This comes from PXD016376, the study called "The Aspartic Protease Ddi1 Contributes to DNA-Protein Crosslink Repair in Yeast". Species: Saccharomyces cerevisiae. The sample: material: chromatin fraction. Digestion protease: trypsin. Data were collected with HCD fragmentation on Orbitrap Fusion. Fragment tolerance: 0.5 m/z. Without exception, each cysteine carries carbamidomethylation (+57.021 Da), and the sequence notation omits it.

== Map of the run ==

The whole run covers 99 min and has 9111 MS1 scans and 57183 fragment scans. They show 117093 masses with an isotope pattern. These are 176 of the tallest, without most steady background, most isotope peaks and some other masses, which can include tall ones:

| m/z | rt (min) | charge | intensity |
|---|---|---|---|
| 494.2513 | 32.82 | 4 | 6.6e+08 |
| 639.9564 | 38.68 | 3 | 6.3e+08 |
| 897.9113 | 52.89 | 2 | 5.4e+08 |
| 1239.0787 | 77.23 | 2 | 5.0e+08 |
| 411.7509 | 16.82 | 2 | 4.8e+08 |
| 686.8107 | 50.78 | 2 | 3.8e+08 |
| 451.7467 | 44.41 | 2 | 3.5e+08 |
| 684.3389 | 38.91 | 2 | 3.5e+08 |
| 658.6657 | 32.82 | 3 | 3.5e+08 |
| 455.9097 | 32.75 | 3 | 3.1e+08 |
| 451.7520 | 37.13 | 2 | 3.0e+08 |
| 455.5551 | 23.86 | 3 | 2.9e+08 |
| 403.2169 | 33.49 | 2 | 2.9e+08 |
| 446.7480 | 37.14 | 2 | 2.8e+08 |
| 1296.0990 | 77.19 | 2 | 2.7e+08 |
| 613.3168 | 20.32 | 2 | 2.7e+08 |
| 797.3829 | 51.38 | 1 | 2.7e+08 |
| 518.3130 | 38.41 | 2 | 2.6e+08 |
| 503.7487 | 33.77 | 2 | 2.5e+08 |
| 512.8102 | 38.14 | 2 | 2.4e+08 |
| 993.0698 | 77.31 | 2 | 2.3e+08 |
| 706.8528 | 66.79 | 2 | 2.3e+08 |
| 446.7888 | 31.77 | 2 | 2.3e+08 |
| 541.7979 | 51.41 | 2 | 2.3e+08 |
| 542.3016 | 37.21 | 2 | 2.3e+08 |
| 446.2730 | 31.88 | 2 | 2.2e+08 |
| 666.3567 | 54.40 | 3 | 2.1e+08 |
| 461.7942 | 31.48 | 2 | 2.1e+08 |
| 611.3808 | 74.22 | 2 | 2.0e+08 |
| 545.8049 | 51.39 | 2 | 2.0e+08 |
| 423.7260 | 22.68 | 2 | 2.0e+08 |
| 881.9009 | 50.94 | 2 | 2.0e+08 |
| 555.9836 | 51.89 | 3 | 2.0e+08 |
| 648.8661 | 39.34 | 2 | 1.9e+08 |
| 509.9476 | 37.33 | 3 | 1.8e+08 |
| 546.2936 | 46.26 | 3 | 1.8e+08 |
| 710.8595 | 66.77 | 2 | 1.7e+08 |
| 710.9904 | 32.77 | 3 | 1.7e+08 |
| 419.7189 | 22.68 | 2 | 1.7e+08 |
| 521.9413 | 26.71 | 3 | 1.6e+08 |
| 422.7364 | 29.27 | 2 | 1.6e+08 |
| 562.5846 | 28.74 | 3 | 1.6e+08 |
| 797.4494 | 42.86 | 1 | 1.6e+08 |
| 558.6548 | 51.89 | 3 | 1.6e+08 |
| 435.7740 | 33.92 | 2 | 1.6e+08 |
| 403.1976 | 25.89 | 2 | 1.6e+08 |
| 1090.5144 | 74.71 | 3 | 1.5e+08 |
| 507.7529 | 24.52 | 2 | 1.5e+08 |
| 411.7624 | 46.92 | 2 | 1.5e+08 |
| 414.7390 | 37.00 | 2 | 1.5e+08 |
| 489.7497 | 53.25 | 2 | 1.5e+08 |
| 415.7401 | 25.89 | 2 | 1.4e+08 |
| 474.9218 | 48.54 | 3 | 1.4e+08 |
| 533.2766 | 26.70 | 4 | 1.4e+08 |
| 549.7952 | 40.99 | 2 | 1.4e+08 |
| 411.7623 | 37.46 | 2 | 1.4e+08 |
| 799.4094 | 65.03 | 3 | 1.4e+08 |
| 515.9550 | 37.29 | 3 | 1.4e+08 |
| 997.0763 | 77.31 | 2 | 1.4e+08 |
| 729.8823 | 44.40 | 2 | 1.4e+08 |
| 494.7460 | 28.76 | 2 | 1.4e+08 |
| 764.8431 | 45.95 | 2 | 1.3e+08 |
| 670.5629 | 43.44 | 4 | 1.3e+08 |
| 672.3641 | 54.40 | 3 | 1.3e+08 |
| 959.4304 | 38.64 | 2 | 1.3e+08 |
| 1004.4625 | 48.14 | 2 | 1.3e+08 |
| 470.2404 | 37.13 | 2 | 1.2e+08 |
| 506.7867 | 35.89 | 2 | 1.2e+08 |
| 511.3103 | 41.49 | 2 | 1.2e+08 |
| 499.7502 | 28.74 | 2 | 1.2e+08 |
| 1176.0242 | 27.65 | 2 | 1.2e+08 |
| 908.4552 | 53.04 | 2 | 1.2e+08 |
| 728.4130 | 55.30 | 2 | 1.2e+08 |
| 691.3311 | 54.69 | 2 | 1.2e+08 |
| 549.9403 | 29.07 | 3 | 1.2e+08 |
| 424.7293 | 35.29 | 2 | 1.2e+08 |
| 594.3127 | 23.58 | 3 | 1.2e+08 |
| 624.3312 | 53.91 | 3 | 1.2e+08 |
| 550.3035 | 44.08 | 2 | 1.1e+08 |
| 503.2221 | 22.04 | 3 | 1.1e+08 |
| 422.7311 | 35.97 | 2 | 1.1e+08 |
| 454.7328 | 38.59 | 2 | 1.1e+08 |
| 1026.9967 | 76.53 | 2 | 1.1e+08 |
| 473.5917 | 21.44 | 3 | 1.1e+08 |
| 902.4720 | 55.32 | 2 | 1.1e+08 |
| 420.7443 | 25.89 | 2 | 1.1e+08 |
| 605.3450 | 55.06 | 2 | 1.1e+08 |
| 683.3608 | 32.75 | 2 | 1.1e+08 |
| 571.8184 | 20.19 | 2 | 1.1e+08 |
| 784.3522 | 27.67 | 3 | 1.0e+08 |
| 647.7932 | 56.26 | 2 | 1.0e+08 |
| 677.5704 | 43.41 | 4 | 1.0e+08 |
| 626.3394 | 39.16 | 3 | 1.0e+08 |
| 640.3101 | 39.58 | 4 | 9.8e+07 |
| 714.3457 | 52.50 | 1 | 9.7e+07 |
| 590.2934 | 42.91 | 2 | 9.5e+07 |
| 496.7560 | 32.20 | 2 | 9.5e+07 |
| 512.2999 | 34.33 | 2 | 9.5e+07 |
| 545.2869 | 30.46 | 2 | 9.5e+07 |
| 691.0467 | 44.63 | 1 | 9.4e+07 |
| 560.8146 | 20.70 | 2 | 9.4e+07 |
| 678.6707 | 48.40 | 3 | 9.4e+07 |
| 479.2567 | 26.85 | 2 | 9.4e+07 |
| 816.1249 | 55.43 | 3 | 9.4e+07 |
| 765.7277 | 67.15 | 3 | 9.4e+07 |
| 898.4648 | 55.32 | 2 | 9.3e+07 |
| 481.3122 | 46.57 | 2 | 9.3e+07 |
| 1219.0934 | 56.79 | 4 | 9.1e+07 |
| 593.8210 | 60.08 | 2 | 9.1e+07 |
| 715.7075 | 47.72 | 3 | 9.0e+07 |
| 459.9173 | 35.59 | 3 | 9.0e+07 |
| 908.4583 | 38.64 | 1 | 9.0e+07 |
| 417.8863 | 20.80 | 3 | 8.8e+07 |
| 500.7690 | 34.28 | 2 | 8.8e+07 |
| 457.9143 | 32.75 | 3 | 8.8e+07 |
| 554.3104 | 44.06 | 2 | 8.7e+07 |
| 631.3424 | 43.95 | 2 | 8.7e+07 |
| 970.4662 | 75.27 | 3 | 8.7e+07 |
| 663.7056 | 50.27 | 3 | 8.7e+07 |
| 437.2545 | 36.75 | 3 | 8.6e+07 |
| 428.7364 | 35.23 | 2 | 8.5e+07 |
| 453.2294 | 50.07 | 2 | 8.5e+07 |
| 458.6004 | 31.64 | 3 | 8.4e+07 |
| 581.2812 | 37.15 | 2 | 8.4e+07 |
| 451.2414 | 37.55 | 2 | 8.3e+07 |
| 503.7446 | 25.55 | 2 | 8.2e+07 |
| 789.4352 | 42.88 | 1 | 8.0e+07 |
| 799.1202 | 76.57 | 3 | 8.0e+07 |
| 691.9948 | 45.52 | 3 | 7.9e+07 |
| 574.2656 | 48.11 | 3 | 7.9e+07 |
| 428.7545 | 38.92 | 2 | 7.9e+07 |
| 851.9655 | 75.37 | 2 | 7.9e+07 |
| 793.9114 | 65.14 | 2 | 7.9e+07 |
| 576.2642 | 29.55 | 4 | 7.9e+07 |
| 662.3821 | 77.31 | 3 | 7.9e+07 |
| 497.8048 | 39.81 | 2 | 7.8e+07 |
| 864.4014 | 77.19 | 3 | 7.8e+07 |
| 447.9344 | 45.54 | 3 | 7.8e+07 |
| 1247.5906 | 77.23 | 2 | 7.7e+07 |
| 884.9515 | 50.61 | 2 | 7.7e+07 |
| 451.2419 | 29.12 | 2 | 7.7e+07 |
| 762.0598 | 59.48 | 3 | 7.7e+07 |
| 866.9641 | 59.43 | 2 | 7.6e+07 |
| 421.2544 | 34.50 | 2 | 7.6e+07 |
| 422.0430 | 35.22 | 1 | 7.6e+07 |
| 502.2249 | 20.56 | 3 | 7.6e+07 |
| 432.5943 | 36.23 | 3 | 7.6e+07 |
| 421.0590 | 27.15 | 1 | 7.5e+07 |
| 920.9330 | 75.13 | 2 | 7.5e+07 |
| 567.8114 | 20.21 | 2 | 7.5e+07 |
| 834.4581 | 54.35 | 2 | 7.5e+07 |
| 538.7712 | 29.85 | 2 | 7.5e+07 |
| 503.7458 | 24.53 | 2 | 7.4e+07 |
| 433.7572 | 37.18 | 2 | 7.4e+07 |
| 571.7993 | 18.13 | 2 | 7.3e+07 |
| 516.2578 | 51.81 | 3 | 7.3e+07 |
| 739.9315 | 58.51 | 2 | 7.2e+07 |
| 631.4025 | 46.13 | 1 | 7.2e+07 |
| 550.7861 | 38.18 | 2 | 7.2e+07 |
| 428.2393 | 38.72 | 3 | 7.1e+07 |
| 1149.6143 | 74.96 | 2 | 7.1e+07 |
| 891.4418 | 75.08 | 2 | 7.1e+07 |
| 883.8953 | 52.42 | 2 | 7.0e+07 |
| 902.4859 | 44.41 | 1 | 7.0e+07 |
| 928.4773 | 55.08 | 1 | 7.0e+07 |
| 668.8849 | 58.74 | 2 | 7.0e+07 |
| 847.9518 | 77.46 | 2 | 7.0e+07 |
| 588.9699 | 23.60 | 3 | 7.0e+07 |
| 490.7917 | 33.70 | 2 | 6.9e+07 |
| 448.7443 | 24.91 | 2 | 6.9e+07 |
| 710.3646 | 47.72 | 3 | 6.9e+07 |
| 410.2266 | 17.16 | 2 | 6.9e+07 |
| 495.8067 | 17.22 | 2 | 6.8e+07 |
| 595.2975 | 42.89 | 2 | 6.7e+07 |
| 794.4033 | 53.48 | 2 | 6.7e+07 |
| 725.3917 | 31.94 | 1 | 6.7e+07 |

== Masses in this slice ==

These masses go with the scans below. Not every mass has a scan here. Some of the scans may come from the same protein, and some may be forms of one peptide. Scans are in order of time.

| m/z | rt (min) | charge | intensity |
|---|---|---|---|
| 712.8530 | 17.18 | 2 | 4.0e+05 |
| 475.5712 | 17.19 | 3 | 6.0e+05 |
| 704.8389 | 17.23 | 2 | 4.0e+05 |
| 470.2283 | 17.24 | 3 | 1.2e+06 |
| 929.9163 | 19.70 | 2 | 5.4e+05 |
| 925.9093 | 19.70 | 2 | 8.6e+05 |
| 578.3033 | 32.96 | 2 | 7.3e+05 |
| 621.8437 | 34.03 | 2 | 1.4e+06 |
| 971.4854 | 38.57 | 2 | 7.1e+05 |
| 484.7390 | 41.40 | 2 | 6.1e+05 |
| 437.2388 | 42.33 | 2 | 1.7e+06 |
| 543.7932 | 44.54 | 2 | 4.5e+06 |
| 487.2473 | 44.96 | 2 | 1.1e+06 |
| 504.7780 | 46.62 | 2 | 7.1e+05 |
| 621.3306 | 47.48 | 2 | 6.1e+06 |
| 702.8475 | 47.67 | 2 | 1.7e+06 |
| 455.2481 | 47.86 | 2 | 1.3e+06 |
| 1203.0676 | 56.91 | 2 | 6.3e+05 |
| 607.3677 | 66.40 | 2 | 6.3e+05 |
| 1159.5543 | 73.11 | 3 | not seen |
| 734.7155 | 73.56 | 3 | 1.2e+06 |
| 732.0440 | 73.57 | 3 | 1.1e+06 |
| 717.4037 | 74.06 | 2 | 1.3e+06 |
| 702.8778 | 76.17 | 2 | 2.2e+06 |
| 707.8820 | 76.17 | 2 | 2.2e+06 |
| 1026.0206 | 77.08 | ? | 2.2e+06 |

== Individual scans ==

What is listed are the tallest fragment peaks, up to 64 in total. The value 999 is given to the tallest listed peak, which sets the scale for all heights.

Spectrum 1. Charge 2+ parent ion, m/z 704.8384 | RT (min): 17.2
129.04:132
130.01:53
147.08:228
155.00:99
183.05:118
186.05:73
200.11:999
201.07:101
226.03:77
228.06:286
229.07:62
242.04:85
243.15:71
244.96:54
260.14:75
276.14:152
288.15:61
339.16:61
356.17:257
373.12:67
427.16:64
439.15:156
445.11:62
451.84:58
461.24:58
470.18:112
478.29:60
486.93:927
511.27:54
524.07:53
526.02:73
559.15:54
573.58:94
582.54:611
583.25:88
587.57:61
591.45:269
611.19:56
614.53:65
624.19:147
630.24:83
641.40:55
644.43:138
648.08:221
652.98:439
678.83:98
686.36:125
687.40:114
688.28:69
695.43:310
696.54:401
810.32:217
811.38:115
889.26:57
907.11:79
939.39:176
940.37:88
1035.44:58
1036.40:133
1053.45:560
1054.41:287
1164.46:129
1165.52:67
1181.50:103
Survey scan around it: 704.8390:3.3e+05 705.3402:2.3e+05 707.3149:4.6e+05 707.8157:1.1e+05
Fragment annotation: 147.08 [y1], 276.14 [y2], 439.15 [y3], 624.19 [y5], 695.43 [y6], 810.32 [y7], 939.39 [y8], 1053.45 [y9], 1181.50 [y10], 591.45 [y10++], 648.08 [y11++], 228.06 [b2], 356.17 [b3], 470.18 [b4], 129.04 [y1-H2O], 461.24 [y8-H2O++], 1035.44 [y9-H2O], 1036.40 [y9-NH3], 1164.46 [y10-NH3], 339.16 [b3-NH3], 200.11 [a2], 811.38 [y7 isotope], 940.37 [y8 isotope], 1054.41 [y9 isotope], 1165.52 [y10-NH3 isotope]
First choice: NLQNEDAGKYEK 0.99

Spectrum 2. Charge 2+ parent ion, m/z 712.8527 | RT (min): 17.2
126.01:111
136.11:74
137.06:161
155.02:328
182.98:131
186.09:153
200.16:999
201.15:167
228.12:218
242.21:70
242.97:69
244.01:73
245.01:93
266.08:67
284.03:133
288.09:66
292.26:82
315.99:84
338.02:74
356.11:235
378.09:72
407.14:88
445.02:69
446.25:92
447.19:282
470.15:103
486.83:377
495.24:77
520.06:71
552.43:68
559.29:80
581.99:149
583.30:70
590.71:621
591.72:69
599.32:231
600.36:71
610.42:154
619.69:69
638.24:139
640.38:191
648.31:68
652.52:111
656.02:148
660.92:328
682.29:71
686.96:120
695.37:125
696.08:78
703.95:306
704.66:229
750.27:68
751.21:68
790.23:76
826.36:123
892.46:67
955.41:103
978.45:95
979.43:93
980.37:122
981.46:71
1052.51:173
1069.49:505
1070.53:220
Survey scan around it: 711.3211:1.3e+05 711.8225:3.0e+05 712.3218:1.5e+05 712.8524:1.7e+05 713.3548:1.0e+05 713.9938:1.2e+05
Compared with scan 1, the neutral mass is about 16.03 Da heavier. The peaks in common include that scan's b2, b3 and b4. Moved by the same mass, divided by the ion's charge: scan 1's y5 to 640.38, y7 to 826.36, y8 to 955.41, y9 to 1069.49, y11++ to 656.02.
Fragment annotation: 155.02 [y1], 284.03 [y2], 447.19 [y3], 583.30 [y4], 640.38 [y5], 826.36 [y7], 955.41 [y8], 1069.49 [y9], 656.02 [y11++], 228.12 [b2], 356.11 [b3], 470.15 [b4], 978.45 [b9], 137.06 [y1-H2O], 266.08 [y2-H2O], 1052.51 [y9-NH3], 338.02 [b3-H2O], 200.16 [a2], 599.32 [b5 or y10++], 703.95 [parent-H2O++], 136.11 [immonium Y], 1070.53 [y9 isotope]
First choice: NLQNEDAGK(+8)YEK(+8) 0.99

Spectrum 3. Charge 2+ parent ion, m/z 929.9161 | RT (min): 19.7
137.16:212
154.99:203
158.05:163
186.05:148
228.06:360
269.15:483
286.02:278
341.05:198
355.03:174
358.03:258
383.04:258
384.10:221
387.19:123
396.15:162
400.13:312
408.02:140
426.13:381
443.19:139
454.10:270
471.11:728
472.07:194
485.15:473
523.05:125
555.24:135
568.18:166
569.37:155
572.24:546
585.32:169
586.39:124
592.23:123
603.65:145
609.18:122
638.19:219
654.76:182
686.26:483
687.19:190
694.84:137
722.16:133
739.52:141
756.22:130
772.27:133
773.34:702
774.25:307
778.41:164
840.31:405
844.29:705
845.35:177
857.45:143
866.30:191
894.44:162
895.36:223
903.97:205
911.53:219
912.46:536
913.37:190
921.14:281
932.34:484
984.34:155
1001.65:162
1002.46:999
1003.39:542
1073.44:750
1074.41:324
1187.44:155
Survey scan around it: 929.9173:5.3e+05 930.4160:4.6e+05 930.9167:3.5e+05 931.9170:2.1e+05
Fragment annotation: 269.15 [y2], 384.10 [y3], 485.15 [y4], 572.24 [y5], 686.26 [y6], 773.34 [y7], 844.29 [y8], 1002.46 [y10], 1073.44 [y11], 1187.44 [y12], 694.84 [y14++], 286.02 [b3], 400.13 [b4], 471.11 [b5], 857.45 [b9], 137.16 [y1-H2O], 555.24 [y5-NH3], 984.34 [y10-H2O], 383.04 [b4-NH3], 454.10 [b5-NH3], 568.18 [b6-NH3], 840.31 [b9-NH3], 443.19 [a5], 154.99 [b2-H2O or y1], 585.32 [b6 or y12-H2O++], 921.14 [parent-H2O++], 472.07 [b5 isotope], 687.19 [y6 isotope], 774.25 [y7 isotope], 845.35 [y8 isotope], 1003.39 [y10 isotope], 1074.41 [y11 isotope]
First choice: GDLNANSNAASASNSTDNK(+8) 0.99

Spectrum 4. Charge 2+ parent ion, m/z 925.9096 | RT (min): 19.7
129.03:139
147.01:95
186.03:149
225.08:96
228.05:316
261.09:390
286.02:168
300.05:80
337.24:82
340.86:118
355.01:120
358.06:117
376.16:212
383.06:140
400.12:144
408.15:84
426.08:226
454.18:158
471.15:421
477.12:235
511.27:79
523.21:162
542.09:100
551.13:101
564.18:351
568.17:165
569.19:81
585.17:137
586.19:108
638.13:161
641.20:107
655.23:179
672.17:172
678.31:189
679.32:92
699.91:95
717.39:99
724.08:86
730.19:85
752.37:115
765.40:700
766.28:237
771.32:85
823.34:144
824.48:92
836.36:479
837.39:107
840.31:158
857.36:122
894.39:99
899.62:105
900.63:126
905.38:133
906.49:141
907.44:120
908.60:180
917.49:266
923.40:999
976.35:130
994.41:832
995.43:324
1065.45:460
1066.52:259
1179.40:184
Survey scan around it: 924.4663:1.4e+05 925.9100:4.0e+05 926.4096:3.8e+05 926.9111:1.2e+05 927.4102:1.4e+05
Against scan 3, this peptide measures about 8.01 Da lighter. Shared peaks include that scan's b3, b4, b5 and b9. Shifted by that mass: that scan's y2 to 261.09, y3 to 376.16, y4 to 477.12, y5 to 564.18, y6 to 678.31.
Fragment annotation: 147.01 [y1], 261.09 [y2], 376.16 [y3], 477.12 [y4], 564.18 [y5], 678.31 [y6], 765.40 [y7], 836.36 [y8], 923.40 [y9], 994.41 [y10], 1065.45 [y11], 1179.40 [y12], 286.02 [b3], 400.12 [b4], 471.15 [b5], 585.17 [b6], 672.17 [b7], 857.36 [b9], 129.03 [y1-H2O], 905.38 [y9-H2O], 976.35 [y10-H2O], 383.06 [b4-NH3], 454.18 [b5-NH3], 568.17 [b6-NH3], 655.23 [b7-NH3], 840.31 [b9-NH3], 569.19 [b6-NH3 isotope], 679.32 [y6 isotope], 766.28 [y7 isotope], 837.39 [y8 isotope], 995.43 [y10 isotope], 1066.52 [y11 isotope]
First choice: GDLNANSNAASASNSTDNK 0.99

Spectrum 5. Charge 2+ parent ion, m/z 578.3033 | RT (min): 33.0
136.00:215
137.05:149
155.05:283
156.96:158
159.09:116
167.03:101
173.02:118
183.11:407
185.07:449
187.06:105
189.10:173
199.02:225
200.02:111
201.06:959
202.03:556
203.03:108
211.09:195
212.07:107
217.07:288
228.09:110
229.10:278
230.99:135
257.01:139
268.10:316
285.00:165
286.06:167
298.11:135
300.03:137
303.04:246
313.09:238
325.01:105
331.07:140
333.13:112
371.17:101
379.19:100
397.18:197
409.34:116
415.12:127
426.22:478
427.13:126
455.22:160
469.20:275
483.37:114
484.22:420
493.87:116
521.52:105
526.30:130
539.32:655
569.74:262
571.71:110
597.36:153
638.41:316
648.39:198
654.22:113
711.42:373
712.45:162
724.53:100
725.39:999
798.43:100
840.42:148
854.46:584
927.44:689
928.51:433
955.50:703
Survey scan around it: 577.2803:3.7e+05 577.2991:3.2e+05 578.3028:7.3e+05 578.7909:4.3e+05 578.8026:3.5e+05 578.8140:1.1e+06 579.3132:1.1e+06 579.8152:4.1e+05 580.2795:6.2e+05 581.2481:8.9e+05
Fragment annotation: 155.05 [y1], 268.10 [y2], 397.18 [y3], 484.22 [y4], 597.36 [y5], 711.42 [y6], 840.42 [y7], 927.44 [y8], 229.10 [b2], 379.19 [y3-H2O], 211.09 [b2-H2O], 298.11 [b3-H2O], 654.22 [b6-H2O], 201.06 [a2], 712.45 [y6 isotope], 928.51 [y8 isotope]
First choice: EVSENLSEIK(+8) 0.99

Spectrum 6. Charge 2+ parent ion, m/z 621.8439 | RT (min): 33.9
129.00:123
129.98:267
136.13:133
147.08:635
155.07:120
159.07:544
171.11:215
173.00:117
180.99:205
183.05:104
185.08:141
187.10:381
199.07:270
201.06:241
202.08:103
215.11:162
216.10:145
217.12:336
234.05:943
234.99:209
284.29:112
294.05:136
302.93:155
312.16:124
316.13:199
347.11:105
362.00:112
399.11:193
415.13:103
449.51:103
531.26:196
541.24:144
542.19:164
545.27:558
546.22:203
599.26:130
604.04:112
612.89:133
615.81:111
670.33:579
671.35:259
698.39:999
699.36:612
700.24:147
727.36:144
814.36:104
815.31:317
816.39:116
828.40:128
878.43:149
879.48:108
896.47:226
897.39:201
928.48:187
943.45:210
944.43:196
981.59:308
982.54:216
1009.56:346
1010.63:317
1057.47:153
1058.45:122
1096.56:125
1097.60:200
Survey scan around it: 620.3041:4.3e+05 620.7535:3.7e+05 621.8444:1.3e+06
Fragment annotation: 147.08 [y1], 234.05 [y2], 347.11 [y3], 545.27 [y5], 928.48 [y9], 542.19 [b5], 599.26 [b6], 698.39 [b7], 896.47 [b9], 1009.56 [b10], 1096.56 [b11], 878.43 [b9-H2O], 415.13 [a4], 129.00 [y1-H2O or a1], 612.89 [parent-H2O++], 546.22 [y5 isotope]
First choice: RTGQVGVPTISQ 0.99

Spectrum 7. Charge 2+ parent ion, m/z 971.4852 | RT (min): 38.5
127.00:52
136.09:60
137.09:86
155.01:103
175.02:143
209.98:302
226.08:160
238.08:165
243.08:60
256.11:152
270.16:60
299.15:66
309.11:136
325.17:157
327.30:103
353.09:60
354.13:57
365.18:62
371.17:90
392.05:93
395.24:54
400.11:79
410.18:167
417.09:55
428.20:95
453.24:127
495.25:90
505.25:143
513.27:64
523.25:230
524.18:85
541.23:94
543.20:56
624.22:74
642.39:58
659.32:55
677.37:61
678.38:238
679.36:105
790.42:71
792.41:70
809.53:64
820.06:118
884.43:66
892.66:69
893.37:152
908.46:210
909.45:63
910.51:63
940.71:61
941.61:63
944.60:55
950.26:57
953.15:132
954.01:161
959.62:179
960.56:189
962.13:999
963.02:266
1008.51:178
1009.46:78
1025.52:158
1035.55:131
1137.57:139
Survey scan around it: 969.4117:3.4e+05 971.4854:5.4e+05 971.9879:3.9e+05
Fragment annotation: 226.08 [y2], 325.17 [y3], 453.24 [y4], 678.38 [y6], 792.41 [y7], 893.37 [y8], 1008.51 [y9], 505.25 [y9++], 1137.57 [y10], 256.11 [b3], 428.20 [b5], 541.23 [b6], 642.39 [b7], 238.08 [b3-H2O], 309.11 [b4-H2O], 410.18 [b5-H2O], 523.25 [b6-H2O], 624.22 [b7-H2O], 127.00 [a2], 299.15 [a4], 400.11 [a5], 513.27 [a6], 137.09 [y1-H2O or b2-H2O], 155.01 [b2 or y1], 962.13 [parent-H2O++], 136.09 [immonium Y], 524.18 [b6-H2O isotope], 679.36 [y6 isotope], 1009.46 [y9 isotope]
First choice: GPTATITYEDTNPQQVAK(+8) 0.99

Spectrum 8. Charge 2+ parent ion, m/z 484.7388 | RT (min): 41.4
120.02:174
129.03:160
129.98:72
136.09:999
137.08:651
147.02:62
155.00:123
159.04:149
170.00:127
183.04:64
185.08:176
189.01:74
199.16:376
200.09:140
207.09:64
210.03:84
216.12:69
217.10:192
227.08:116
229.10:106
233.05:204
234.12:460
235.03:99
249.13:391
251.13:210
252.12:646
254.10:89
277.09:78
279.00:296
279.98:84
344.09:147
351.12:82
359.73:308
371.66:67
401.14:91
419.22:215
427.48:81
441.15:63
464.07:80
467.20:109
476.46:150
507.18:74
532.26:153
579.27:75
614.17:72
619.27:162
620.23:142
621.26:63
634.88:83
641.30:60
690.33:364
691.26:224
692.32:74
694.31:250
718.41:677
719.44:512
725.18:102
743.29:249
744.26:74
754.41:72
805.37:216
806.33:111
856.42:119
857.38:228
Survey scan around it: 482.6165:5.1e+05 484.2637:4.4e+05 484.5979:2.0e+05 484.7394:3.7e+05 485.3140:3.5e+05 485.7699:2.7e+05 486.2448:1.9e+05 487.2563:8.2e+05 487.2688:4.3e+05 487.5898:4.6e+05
Fragment annotation: 185.08 [y1], 419.22 [y3], 532.26 [y4], 619.27 [y5], 690.33 [y6], 805.37 [y7], 279.00 [b2], 254.10 [y2-H2O], 401.14 [y3-H2O], 251.13 [a2], 120.02 [immonium F], 806.33 [y7 isotope]
First choice: YDASIFSR(+10) 0.99

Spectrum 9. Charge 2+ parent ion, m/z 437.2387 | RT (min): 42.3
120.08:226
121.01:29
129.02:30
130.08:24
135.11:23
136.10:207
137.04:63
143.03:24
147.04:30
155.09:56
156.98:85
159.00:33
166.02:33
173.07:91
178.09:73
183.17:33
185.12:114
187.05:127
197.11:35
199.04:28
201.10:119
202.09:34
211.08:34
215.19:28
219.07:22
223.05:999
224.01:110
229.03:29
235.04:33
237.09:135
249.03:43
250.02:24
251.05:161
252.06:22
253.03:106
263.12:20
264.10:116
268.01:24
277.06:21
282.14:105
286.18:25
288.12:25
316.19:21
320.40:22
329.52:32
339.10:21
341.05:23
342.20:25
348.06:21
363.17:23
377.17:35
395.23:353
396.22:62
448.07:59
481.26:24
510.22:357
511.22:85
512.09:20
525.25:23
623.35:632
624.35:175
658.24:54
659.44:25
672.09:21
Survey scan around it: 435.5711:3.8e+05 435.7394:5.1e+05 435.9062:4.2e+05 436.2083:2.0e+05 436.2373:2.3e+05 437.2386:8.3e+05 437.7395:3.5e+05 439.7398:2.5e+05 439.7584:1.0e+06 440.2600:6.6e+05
Fragment annotation: 185.12 [y1], 282.14 [y2], 395.23 [y3], 510.22 [y4], 623.35 [y5], 251.05 [b2], 264.10 [y2-H2O], 223.05 [a2], 136.10 [immonium Y], 396.22 [y3 isotope], 511.22 [y4 isotope], 624.35 [y5 isotope]
First choice: SYLDLPR(+10) 0.98

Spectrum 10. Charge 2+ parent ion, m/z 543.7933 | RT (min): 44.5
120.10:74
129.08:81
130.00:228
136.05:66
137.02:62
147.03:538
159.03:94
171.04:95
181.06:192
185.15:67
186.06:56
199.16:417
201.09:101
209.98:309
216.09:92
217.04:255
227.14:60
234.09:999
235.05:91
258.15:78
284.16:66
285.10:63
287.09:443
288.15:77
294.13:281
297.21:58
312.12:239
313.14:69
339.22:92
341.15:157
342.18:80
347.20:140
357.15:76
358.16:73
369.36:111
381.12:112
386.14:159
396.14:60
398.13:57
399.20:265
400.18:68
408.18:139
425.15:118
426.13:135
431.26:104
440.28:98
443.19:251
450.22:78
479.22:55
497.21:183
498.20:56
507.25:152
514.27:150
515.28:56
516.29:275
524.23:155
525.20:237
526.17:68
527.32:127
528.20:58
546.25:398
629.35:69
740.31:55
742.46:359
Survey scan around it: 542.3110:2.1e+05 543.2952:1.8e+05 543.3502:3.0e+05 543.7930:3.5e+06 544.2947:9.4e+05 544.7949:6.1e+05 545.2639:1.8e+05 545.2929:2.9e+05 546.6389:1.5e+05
Against scan 6, the neutral mass is about 156.10 Da lighter. Shared peaks include that scan's y1, y2 and y3. Moved by the same mass: scan 6's b5 to 386.14 (b4 here), b6 to 443.19 (b5 here), b9 to 740.31 (b8 here).
Fragment annotation: 147.03 [y1], 234.09 [y2], 347.20 [y3], 159.03 [b2], 287.09 [b3], 386.14 [b4], 443.19 [b5], 740.31 [b8], 129.08 [y1-H2O], 130.00 [y1-NH3], 216.09 [y2-H2O], 217.04 [y2-NH3], 425.15 [b5-H2O], 426.13 [b5-NH3], 524.23 [b6-H2O], 525.20 [b6-NH3], 514.27 [a6], 526.17 [b6-NH3 isotope]
First choice: TGQVGVPTISQ 0.99

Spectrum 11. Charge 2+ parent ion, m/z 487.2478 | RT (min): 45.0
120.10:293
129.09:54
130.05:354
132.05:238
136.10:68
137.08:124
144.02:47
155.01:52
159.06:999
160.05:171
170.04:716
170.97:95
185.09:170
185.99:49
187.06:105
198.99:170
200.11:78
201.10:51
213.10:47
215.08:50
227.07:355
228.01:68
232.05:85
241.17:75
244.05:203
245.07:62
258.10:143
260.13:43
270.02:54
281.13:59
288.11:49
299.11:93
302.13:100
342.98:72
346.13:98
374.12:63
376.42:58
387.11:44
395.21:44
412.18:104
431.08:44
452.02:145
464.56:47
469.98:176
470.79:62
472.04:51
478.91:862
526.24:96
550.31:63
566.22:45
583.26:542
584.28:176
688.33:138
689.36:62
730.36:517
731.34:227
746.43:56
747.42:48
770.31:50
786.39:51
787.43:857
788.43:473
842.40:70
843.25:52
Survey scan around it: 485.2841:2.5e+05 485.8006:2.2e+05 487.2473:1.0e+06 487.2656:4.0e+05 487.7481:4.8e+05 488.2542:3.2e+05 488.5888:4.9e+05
Fragment annotation: 185.09 [y1], 299.11 [y2], 412.18 [y3], 526.24 [y4], 583.26 [y5], 730.36 [y6], 787.43 [y7], 244.05 [b2], 281.13 [y2-H2O], 395.21 [y3-NH3], 566.22 [y5-NH3], 770.31 [y7-NH3], 120.10 [immonium F], 584.28 [y5 isotope], 731.34 [y6 isotope], 788.43 [y7 isotope]
First choice: WGFGNLNR(+10) 0.99

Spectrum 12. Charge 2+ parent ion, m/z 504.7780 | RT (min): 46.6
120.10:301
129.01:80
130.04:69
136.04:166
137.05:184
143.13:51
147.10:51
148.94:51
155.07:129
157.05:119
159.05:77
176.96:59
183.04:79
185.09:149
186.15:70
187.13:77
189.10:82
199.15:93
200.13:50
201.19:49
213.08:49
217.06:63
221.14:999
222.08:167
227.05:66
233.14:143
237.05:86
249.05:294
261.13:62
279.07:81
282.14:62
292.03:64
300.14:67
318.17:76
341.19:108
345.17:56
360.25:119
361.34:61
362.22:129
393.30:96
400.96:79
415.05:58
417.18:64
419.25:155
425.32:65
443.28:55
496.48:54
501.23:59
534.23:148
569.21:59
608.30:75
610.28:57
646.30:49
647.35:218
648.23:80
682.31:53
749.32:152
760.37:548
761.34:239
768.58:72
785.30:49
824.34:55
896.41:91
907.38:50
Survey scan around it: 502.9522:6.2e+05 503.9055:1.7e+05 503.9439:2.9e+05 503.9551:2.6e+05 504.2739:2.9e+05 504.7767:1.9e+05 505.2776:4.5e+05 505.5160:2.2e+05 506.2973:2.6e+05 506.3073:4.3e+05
Fragment annotation: 155.07 [y1], 318.17 [y2], 419.25 [y3], 534.23 [y4], 647.35 [y5], 760.37 [y6], 907.38 [y7], 249.05 [b2], 362.22 [b3], 137.05 [y1-H2O], 300.14 [y2-H2O], 221.14 [a2], 120.10 [immonium F], 136.04 [immonium Y], 648.23 [y5 isotope], 761.34 [y6 isotope]
First choice: TFLIDTYK(+8) 0.99

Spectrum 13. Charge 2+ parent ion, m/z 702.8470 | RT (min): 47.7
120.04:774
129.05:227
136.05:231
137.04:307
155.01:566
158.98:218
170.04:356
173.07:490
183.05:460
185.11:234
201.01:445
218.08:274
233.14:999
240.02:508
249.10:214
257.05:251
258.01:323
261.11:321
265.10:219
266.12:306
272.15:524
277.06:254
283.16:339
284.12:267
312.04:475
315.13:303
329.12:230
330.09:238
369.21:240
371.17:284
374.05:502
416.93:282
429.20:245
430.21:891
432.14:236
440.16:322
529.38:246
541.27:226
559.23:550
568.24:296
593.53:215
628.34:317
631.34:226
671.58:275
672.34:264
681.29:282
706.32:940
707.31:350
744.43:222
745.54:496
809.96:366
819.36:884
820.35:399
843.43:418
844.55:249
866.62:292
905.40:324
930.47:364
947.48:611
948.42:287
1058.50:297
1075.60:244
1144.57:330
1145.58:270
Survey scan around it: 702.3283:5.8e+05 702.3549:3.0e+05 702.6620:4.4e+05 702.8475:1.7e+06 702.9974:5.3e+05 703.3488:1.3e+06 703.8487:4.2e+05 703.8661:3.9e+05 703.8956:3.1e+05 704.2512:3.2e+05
Fragment annotation: 155.01 [y1], 283.16 [y2], 430.21 [y3], 559.23 [y4], 706.32 [y5], 819.36 [y6], 947.48 [y7], 1075.60 [y8], 201.01 [b2], 330.09 [b3], 137.04 [y1-H2O], 265.10 [y2-H2O], 541.27 [y4-H2O], 1058.50 [y8-NH3], 529.38 [y8-H2O++], 183.05 [b2-H2O], 312.04 [b3-H2O], 440.16 [b4-H2O], 568.24 [b5-H2O], 681.29 [b6-H2O], 173.07 [a2], 120.04 [immonium F], 707.31 [y5 isotope], 820.35 [y6 isotope], 948.42 [y7 isotope]
First choice: EAEQQLFEFQK(+8) 0.99

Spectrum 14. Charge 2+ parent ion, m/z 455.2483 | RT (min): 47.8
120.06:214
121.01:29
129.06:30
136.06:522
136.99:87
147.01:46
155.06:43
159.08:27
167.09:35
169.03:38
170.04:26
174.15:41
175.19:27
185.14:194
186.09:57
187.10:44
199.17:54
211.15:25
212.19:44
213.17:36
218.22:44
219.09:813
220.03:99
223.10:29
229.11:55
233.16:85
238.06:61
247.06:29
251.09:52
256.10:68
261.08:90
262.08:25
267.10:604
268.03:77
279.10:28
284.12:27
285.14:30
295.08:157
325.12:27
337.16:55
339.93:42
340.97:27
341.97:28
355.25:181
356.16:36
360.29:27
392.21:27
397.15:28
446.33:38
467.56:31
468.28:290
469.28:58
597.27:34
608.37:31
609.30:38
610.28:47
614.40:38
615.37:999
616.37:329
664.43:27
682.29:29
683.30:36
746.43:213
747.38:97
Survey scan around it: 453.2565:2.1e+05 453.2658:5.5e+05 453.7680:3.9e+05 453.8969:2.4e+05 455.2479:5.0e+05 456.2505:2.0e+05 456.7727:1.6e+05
Fragment annotation: 185.14 [y1], 256.10 [y2], 355.25 [y3], 468.28 [y4], 615.37 [y5], 746.43 [y6], 295.08 [b2], 167.09 [y1-H2O], 337.16 [y3-H2O], 267.10 [a2], 120.06 [immonium F], 356.16 [y3 isotope], 469.28 [y4 isotope], 616.37 [y5 isotope], 747.38 [y6 isotope]
First choice: YMFLVAR(+10) 0.99

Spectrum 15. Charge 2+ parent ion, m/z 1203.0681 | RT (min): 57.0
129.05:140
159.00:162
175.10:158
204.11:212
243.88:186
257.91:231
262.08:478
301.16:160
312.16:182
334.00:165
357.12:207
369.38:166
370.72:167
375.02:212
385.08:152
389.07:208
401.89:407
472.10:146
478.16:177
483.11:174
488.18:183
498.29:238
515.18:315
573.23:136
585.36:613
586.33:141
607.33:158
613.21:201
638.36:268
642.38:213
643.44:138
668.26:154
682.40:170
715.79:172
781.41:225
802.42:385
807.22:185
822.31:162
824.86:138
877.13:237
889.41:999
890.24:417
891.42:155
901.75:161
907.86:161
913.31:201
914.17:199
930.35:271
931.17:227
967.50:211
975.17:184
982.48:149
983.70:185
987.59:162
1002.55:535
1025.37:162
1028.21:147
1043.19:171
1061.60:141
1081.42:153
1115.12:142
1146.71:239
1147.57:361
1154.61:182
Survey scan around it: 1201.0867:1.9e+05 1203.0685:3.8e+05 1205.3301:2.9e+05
Fragment annotation: 175.10 [y1], 262.08 [y2], 488.18 [y4], 585.36 [y5], 642.38 [y6], 802.42 [y7], 889.41 [y8], 1002.55 [y9], 1146.71 [y11], 159.00 [b2], 515.18 [b5], 930.35 [b9], 385.08 [b4-NH3], 498.29 [b5-NH3], 613.21 [b6-NH3], 913.31 [b9-NH3], 1025.37 [b10-H2O], 586.33 [y5 isotope], 890.24 [y8 isotope]
First choice: SANELDDNALESGSISCGPLLSR 0.99

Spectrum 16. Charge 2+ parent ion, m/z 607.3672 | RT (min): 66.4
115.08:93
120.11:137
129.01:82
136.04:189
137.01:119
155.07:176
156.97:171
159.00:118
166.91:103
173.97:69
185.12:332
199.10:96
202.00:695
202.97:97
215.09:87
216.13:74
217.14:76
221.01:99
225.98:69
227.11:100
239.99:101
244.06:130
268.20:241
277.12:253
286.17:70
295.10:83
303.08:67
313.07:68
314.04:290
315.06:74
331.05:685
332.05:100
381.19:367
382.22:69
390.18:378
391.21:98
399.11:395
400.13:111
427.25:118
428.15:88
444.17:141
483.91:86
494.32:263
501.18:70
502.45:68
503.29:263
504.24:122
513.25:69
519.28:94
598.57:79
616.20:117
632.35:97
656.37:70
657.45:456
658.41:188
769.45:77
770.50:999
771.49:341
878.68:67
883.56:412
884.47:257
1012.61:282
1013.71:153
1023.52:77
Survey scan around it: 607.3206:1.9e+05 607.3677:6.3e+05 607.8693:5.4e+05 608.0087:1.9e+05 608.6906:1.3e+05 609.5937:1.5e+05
Fragment annotation: 155.07 [y1], 268.20 [y2], 381.19 [y3], 494.32 [y4], 657.45 [y5], 770.50 [y6], 883.56 [y7], 1012.61 [y8], 202.00 [b2], 331.05 [b3], 444.17 [b4], 313.07 [b3-H2O], 314.04 [b3-NH3], 427.25 [b4-NH3], 173.97 [a2], 303.08 [a3], 136.04 [immonium Y], 382.22 [y3 isotope], 658.41 [y5 isotope], 771.49 [y6 isotope], 884.47 [y7 isotope], 1013.71 [y8 isotope]
First choice: SNEILYLILK(+8) 0.99

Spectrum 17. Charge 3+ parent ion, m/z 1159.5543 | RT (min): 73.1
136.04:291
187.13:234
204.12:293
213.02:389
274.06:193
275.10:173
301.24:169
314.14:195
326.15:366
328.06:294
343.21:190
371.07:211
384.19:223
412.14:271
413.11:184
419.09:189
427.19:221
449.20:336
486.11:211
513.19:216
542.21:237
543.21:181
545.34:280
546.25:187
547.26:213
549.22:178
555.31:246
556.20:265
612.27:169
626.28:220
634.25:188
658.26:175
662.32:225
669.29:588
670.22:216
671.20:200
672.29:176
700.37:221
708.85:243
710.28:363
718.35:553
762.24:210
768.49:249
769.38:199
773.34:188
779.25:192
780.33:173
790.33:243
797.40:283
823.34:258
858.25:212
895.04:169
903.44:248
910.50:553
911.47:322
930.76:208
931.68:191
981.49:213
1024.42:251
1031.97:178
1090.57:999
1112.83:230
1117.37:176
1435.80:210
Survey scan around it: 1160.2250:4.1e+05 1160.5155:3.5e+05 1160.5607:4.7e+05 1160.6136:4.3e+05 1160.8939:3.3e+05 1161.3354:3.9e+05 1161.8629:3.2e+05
Fragment annotation: 204.12 [y2], 449.20 [y5], 612.27 [y6], 669.29 [y7], 797.40 [y8], 910.50 [y9], 718.35 [y14++], 768.49 [y15++], 1024.42 [y20++], 187.13 [y2-NH3], 779.25 [b6-NH3], 136.04 [immonium Y], 670.22 [y7 isotope], 911.47 [y9 isotope]
First choice: EYQTNCLASYISADPDITPSNLILQGYSGTGK 0.90

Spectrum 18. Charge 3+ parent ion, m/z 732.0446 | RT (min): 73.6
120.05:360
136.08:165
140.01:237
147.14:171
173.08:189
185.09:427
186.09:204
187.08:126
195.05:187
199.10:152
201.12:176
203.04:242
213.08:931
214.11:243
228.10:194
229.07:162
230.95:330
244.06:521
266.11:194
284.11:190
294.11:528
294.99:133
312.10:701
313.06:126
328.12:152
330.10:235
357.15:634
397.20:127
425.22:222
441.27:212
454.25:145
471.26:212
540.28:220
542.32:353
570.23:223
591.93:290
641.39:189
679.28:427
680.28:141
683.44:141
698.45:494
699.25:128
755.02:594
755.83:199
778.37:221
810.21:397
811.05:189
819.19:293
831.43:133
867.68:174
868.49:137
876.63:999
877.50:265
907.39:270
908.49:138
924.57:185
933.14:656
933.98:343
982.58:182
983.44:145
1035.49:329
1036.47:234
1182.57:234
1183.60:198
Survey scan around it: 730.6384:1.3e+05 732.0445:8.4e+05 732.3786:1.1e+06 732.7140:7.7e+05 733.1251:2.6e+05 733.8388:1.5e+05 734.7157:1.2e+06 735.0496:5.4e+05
Fragment annotation: 147.14 [y1], 294.11 [y2], 441.27 [y3], 542.32 [y4], 679.28 [y5], 778.37 [y6], 907.39 [y7], 454.25 [y7++], 1035.49 [y8], 1182.57 [y9], 591.93 [y9++], 641.39 [y10++], 698.45 [y11++], 755.02 [y12++], 819.19 [y13++], 876.63 [y14++], 933.14 [y15++], 982.58 [y16++], 230.95 [b2], 330.10 [b3], 312.10 [b3-H2O], 425.22 [b4-H2O], 203.04 [a2], 540.28 [b5-H2O or y13-H2O+++], 120.05 [immonium F], 680.28 [y5 isotope], 908.49 [y7 isotope], 1036.47 [y8 isotope], 1183.60 [y9 isotope]
First choice: ETVLDQINVFQEVHTFFK 0.99

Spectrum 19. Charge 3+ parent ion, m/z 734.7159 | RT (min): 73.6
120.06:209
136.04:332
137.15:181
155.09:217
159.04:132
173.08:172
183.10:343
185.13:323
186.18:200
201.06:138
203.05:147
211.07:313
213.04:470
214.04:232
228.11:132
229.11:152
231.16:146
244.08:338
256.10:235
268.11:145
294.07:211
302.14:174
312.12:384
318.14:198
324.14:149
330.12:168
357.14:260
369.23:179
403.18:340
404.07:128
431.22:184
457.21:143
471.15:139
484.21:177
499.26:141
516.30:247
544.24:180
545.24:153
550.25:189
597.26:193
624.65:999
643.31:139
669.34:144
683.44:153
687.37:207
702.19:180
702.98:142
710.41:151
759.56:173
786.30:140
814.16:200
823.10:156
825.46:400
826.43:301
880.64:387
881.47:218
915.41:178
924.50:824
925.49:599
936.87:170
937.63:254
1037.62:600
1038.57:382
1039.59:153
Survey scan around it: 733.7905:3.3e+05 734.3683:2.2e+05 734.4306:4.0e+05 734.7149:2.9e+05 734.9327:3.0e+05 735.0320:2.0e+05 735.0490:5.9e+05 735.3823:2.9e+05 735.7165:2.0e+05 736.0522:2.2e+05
Against scan 18, the neutral mass is about 8.01 Da heavier. Shared peaks include that scan's b2 and b3. Shifted by that mass: that scan's y1 to 155.09, y4 to 550.25, y5 to 687.37, y6 to 786.30, y7 to 915.41.
Fragment annotation: 155.09 [y1], 550.25 [y4], 687.37 [y5], 786.30 [y6], 915.41 [y7], 823.10 [y13++], 880.64 [y14++], 936.87 [y15++], 231.16 [b2], 330.12 [b3], 431.22 [y3-H2O], 213.04 [b2-H2O], 312.12 [b3-H2O], 203.05 [a2], 302.14 [y2 or a3], 669.34 [b6-NH3 or y5-H2O], 120.06 [immonium F]
First choice: ETVLDQINVFQEVHTFFK(+8) 0.99

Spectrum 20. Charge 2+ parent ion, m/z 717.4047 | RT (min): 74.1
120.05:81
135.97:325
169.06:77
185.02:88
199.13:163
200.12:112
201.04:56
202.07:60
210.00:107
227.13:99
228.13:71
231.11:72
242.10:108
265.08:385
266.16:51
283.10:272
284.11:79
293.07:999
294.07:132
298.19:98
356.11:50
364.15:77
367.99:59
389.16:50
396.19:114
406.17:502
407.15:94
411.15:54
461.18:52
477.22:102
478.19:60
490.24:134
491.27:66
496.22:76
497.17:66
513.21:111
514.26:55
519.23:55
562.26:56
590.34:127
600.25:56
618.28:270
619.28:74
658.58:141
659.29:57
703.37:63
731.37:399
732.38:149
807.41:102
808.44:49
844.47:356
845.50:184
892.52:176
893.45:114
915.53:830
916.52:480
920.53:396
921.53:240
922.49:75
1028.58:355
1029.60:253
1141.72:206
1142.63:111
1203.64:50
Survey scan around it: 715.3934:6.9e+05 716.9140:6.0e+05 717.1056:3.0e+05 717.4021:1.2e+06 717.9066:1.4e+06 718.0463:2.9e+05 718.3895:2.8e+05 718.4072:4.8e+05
Fragment annotation: 185.02 [y1], 242.10 [y2], 389.16 [y3], 490.24 [y4], 618.28 [y5], 731.37 [y6], 844.47 [y7], 915.53 [y8], 1028.58 [y9], 1141.72 [y10], 293.07 [b2], 406.17 [b3], 519.23 [b4], 590.34 [b5], 703.37 [b6], 600.25 [y5-H2O], 265.08 [a2], 562.26 [a5], 120.05 [immonium F], 407.15 [b3 isotope], 619.28 [y5 isotope], 732.38 [y6 isotope], 845.50 [y7 isotope], 916.52 [y8 isotope], 1029.60 [y9 isotope], 1142.63 [y10 isotope]
First choice: YELIALLQTFGR(+10) 0.99

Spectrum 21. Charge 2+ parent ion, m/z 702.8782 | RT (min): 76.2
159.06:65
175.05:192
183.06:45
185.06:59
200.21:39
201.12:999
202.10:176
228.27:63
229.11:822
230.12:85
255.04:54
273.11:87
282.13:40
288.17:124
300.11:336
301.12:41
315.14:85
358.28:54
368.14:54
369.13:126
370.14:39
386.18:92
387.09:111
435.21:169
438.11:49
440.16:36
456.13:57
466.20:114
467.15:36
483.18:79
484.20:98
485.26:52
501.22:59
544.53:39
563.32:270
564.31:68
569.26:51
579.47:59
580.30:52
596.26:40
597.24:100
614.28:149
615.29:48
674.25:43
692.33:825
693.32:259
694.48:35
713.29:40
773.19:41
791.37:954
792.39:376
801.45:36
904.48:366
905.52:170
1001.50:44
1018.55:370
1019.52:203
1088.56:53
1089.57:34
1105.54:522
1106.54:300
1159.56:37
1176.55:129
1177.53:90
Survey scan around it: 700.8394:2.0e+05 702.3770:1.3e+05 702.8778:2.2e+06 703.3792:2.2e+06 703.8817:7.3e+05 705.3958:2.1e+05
Fragment annotation: 175.05 [y1], 288.17 [y2], 435.21 [y3], 563.32 [y4], 692.33 [y5], 791.37 [y6], 904.48 [y7], 1018.55 [y8], 1105.54 [y9], 1176.55 [y10], 229.11 [b2], 300.11 [b3], 387.09 [b4], 501.22 [b5], 614.28 [b6], 713.29 [b7], 674.25 [y5-H2O], 1001.50 [y8-NH3], 1088.56 [y9-NH3], 1159.56 [y10-NH3], 282.13 [b3-H2O], 369.13 [b4-H2O], 483.18 [b5-H2O], 484.20 [b5-NH3], 596.26 [b6-H2O], 597.24 [b6-NH3], 201.12 [a2], 564.31 [y4 isotope], 615.29 [b6 isotope], 693.32 [y5 isotope], 792.39 [y6 isotope], 905.52 [y7 isotope], 1019.52 [y8 isotope], 1106.54 [y9 isotope], 1177.53 [y10 isotope]
First choice: DLASNLVEQFLR 0.99

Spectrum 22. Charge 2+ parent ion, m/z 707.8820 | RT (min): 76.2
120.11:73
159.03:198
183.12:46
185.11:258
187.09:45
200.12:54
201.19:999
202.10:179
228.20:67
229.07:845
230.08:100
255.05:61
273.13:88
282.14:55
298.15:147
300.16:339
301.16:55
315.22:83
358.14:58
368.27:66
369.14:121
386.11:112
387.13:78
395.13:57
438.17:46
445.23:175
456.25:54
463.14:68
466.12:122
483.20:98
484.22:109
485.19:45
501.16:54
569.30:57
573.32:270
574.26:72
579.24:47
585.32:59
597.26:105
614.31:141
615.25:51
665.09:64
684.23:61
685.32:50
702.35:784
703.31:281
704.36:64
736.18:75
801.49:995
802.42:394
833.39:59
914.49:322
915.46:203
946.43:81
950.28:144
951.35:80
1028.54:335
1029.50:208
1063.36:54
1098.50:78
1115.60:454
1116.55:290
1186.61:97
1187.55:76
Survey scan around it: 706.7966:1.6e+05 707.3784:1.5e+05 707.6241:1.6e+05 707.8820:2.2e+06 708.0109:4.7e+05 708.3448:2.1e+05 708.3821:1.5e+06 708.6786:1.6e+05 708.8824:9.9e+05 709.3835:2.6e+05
Relative to scan 21, this peptide measures about 10.01 Da heavier. The peaks in common include that scan's b2, b3, b4, b5 and b6. Shifted by that mass: scan 21's y1 to 185.11, y2 to 298.15, y3 to 445.23, y4 to 573.32, y5 to 702.35.
Fragment annotation: 185.11 [y1], 298.15 [y2], 445.23 [y3], 573.32 [y4], 702.35 [y5], 801.49 [y6], 914.49 [y7], 1028.54 [y8], 1115.60 [y9], 1186.61 [y10], 229.07 [b2], 300.16 [b3], 387.13 [b4], 501.16 [b5], 614.31 [b6], 1098.50 [y9-NH3], 282.14 [b3-H2O], 369.14 [b4-H2O], 483.20 [b5-H2O], 484.22 [b5-NH3], 597.26 [b6-NH3], 201.19 [a2], 120.11 [immonium F], 485.19 [b5-NH3 isotope], 574.26 [y4 isotope], 615.25 [b6 isotope], 703.31 [y5 isotope], 802.42 [y6 isotope], 915.46 [y7 isotope], 1029.50 [y8 isotope], 1116.55 [y9 isotope], 1187.55 [y10 isotope]
First choice: DLASNLVEQFLR(+10) 0.99

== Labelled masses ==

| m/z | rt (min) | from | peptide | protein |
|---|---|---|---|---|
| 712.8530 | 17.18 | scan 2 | NLQNEDAGK(+8)YEK(+8) | SXM1 |
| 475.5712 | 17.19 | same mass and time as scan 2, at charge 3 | NLQNEDAGK(+8)YEK(+8) | SXM1 |
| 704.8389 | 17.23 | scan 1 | NLQNEDAGKYEK | SXM1 |
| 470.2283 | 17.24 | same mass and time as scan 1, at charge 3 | NLQNEDAGKYEK | SXM1 |
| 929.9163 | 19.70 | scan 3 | GDLNANSNAASASNSTDNK(+8) | HRR25 |
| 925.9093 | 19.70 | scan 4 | GDLNANSNAASASNSTDNK | HRR25 |
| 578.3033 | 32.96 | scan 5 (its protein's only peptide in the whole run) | EVSENLSEIK(+8) | RRP15 (rests on one peptide) |
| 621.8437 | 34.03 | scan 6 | RTGQVGVPTISQ | NCE102 |
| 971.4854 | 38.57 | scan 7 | GPTATITYEDTNPQQVAK(+8) | MRPL11 |
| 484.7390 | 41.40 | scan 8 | YDASIFSR(+10) | ORC5 |
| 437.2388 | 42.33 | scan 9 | SYLDLPR(+10) | ERO1 |
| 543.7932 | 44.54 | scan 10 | TGQVGVPTISQ | NCE102 |
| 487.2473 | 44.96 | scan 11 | WGFGNLNR(+10) | SXM1 |
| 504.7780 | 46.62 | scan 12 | TFLIDTYK(+8) | MRPL11 |
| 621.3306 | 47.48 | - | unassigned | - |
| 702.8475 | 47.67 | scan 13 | EAEQQLFEFQK(+8) | SXM1 |
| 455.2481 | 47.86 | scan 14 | YMFLVAR(+10) | SXM1 |
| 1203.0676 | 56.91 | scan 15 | SANELDDNALESGSISCGPLLSR | NGG1 |
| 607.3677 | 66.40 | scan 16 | SNEILYLILK(+8) | SXM1 |
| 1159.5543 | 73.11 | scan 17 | EYQTNCLASYISADPDITPSNLILQGYSGTGK | ORC5 |
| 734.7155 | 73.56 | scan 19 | ETVLDQINVFQEVHTFFK(+8) | SXM1 |
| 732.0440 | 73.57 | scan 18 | ETVLDQINVFQEVHTFFK | SXM1 |
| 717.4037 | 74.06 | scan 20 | YELIALLQTFGR(+10) | ERO1 |
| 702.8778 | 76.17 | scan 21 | DLASNLVEQFLR | SXM1 |
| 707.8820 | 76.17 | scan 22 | DLASNLVEQFLR(+10) | SXM1 |
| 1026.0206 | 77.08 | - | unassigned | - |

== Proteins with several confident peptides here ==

- Scans 1, 2, 11, 13, 14, 16, 18, 19, 21 and 22: 7 peptides of Importin beta SMX1 (SXM1, Q04175). These scans cover residues 24-34, 191-200, 258-265, 466-472, 575-586 and 892-921 of its 944 residues.
- Scans 6 and 10: 2 peptides of Non-classical export protein 2 (NCE102, Q12207). These scans cover residues 161-172 of its 173 residues.
- Scans 7 and 12: 2 peptides of Large ribosomal subunit protein uL10m (MRPL11, P36521). These scans cover residues 51-58 and 135-152 of its 249 residues.
- Scans 8 and 17: 2 peptides of Origin recognition complex subunit 5 (ORC5, P50874). These scans cover residues 12-43 and 345-352 of its 479 residues.
- Scans 9 and 20: 2 peptides of Endoplasmic oxidoreductin-1 (ERO1, Q03103). These scans cover residues 394-405 and 518-524 of its 563 residues.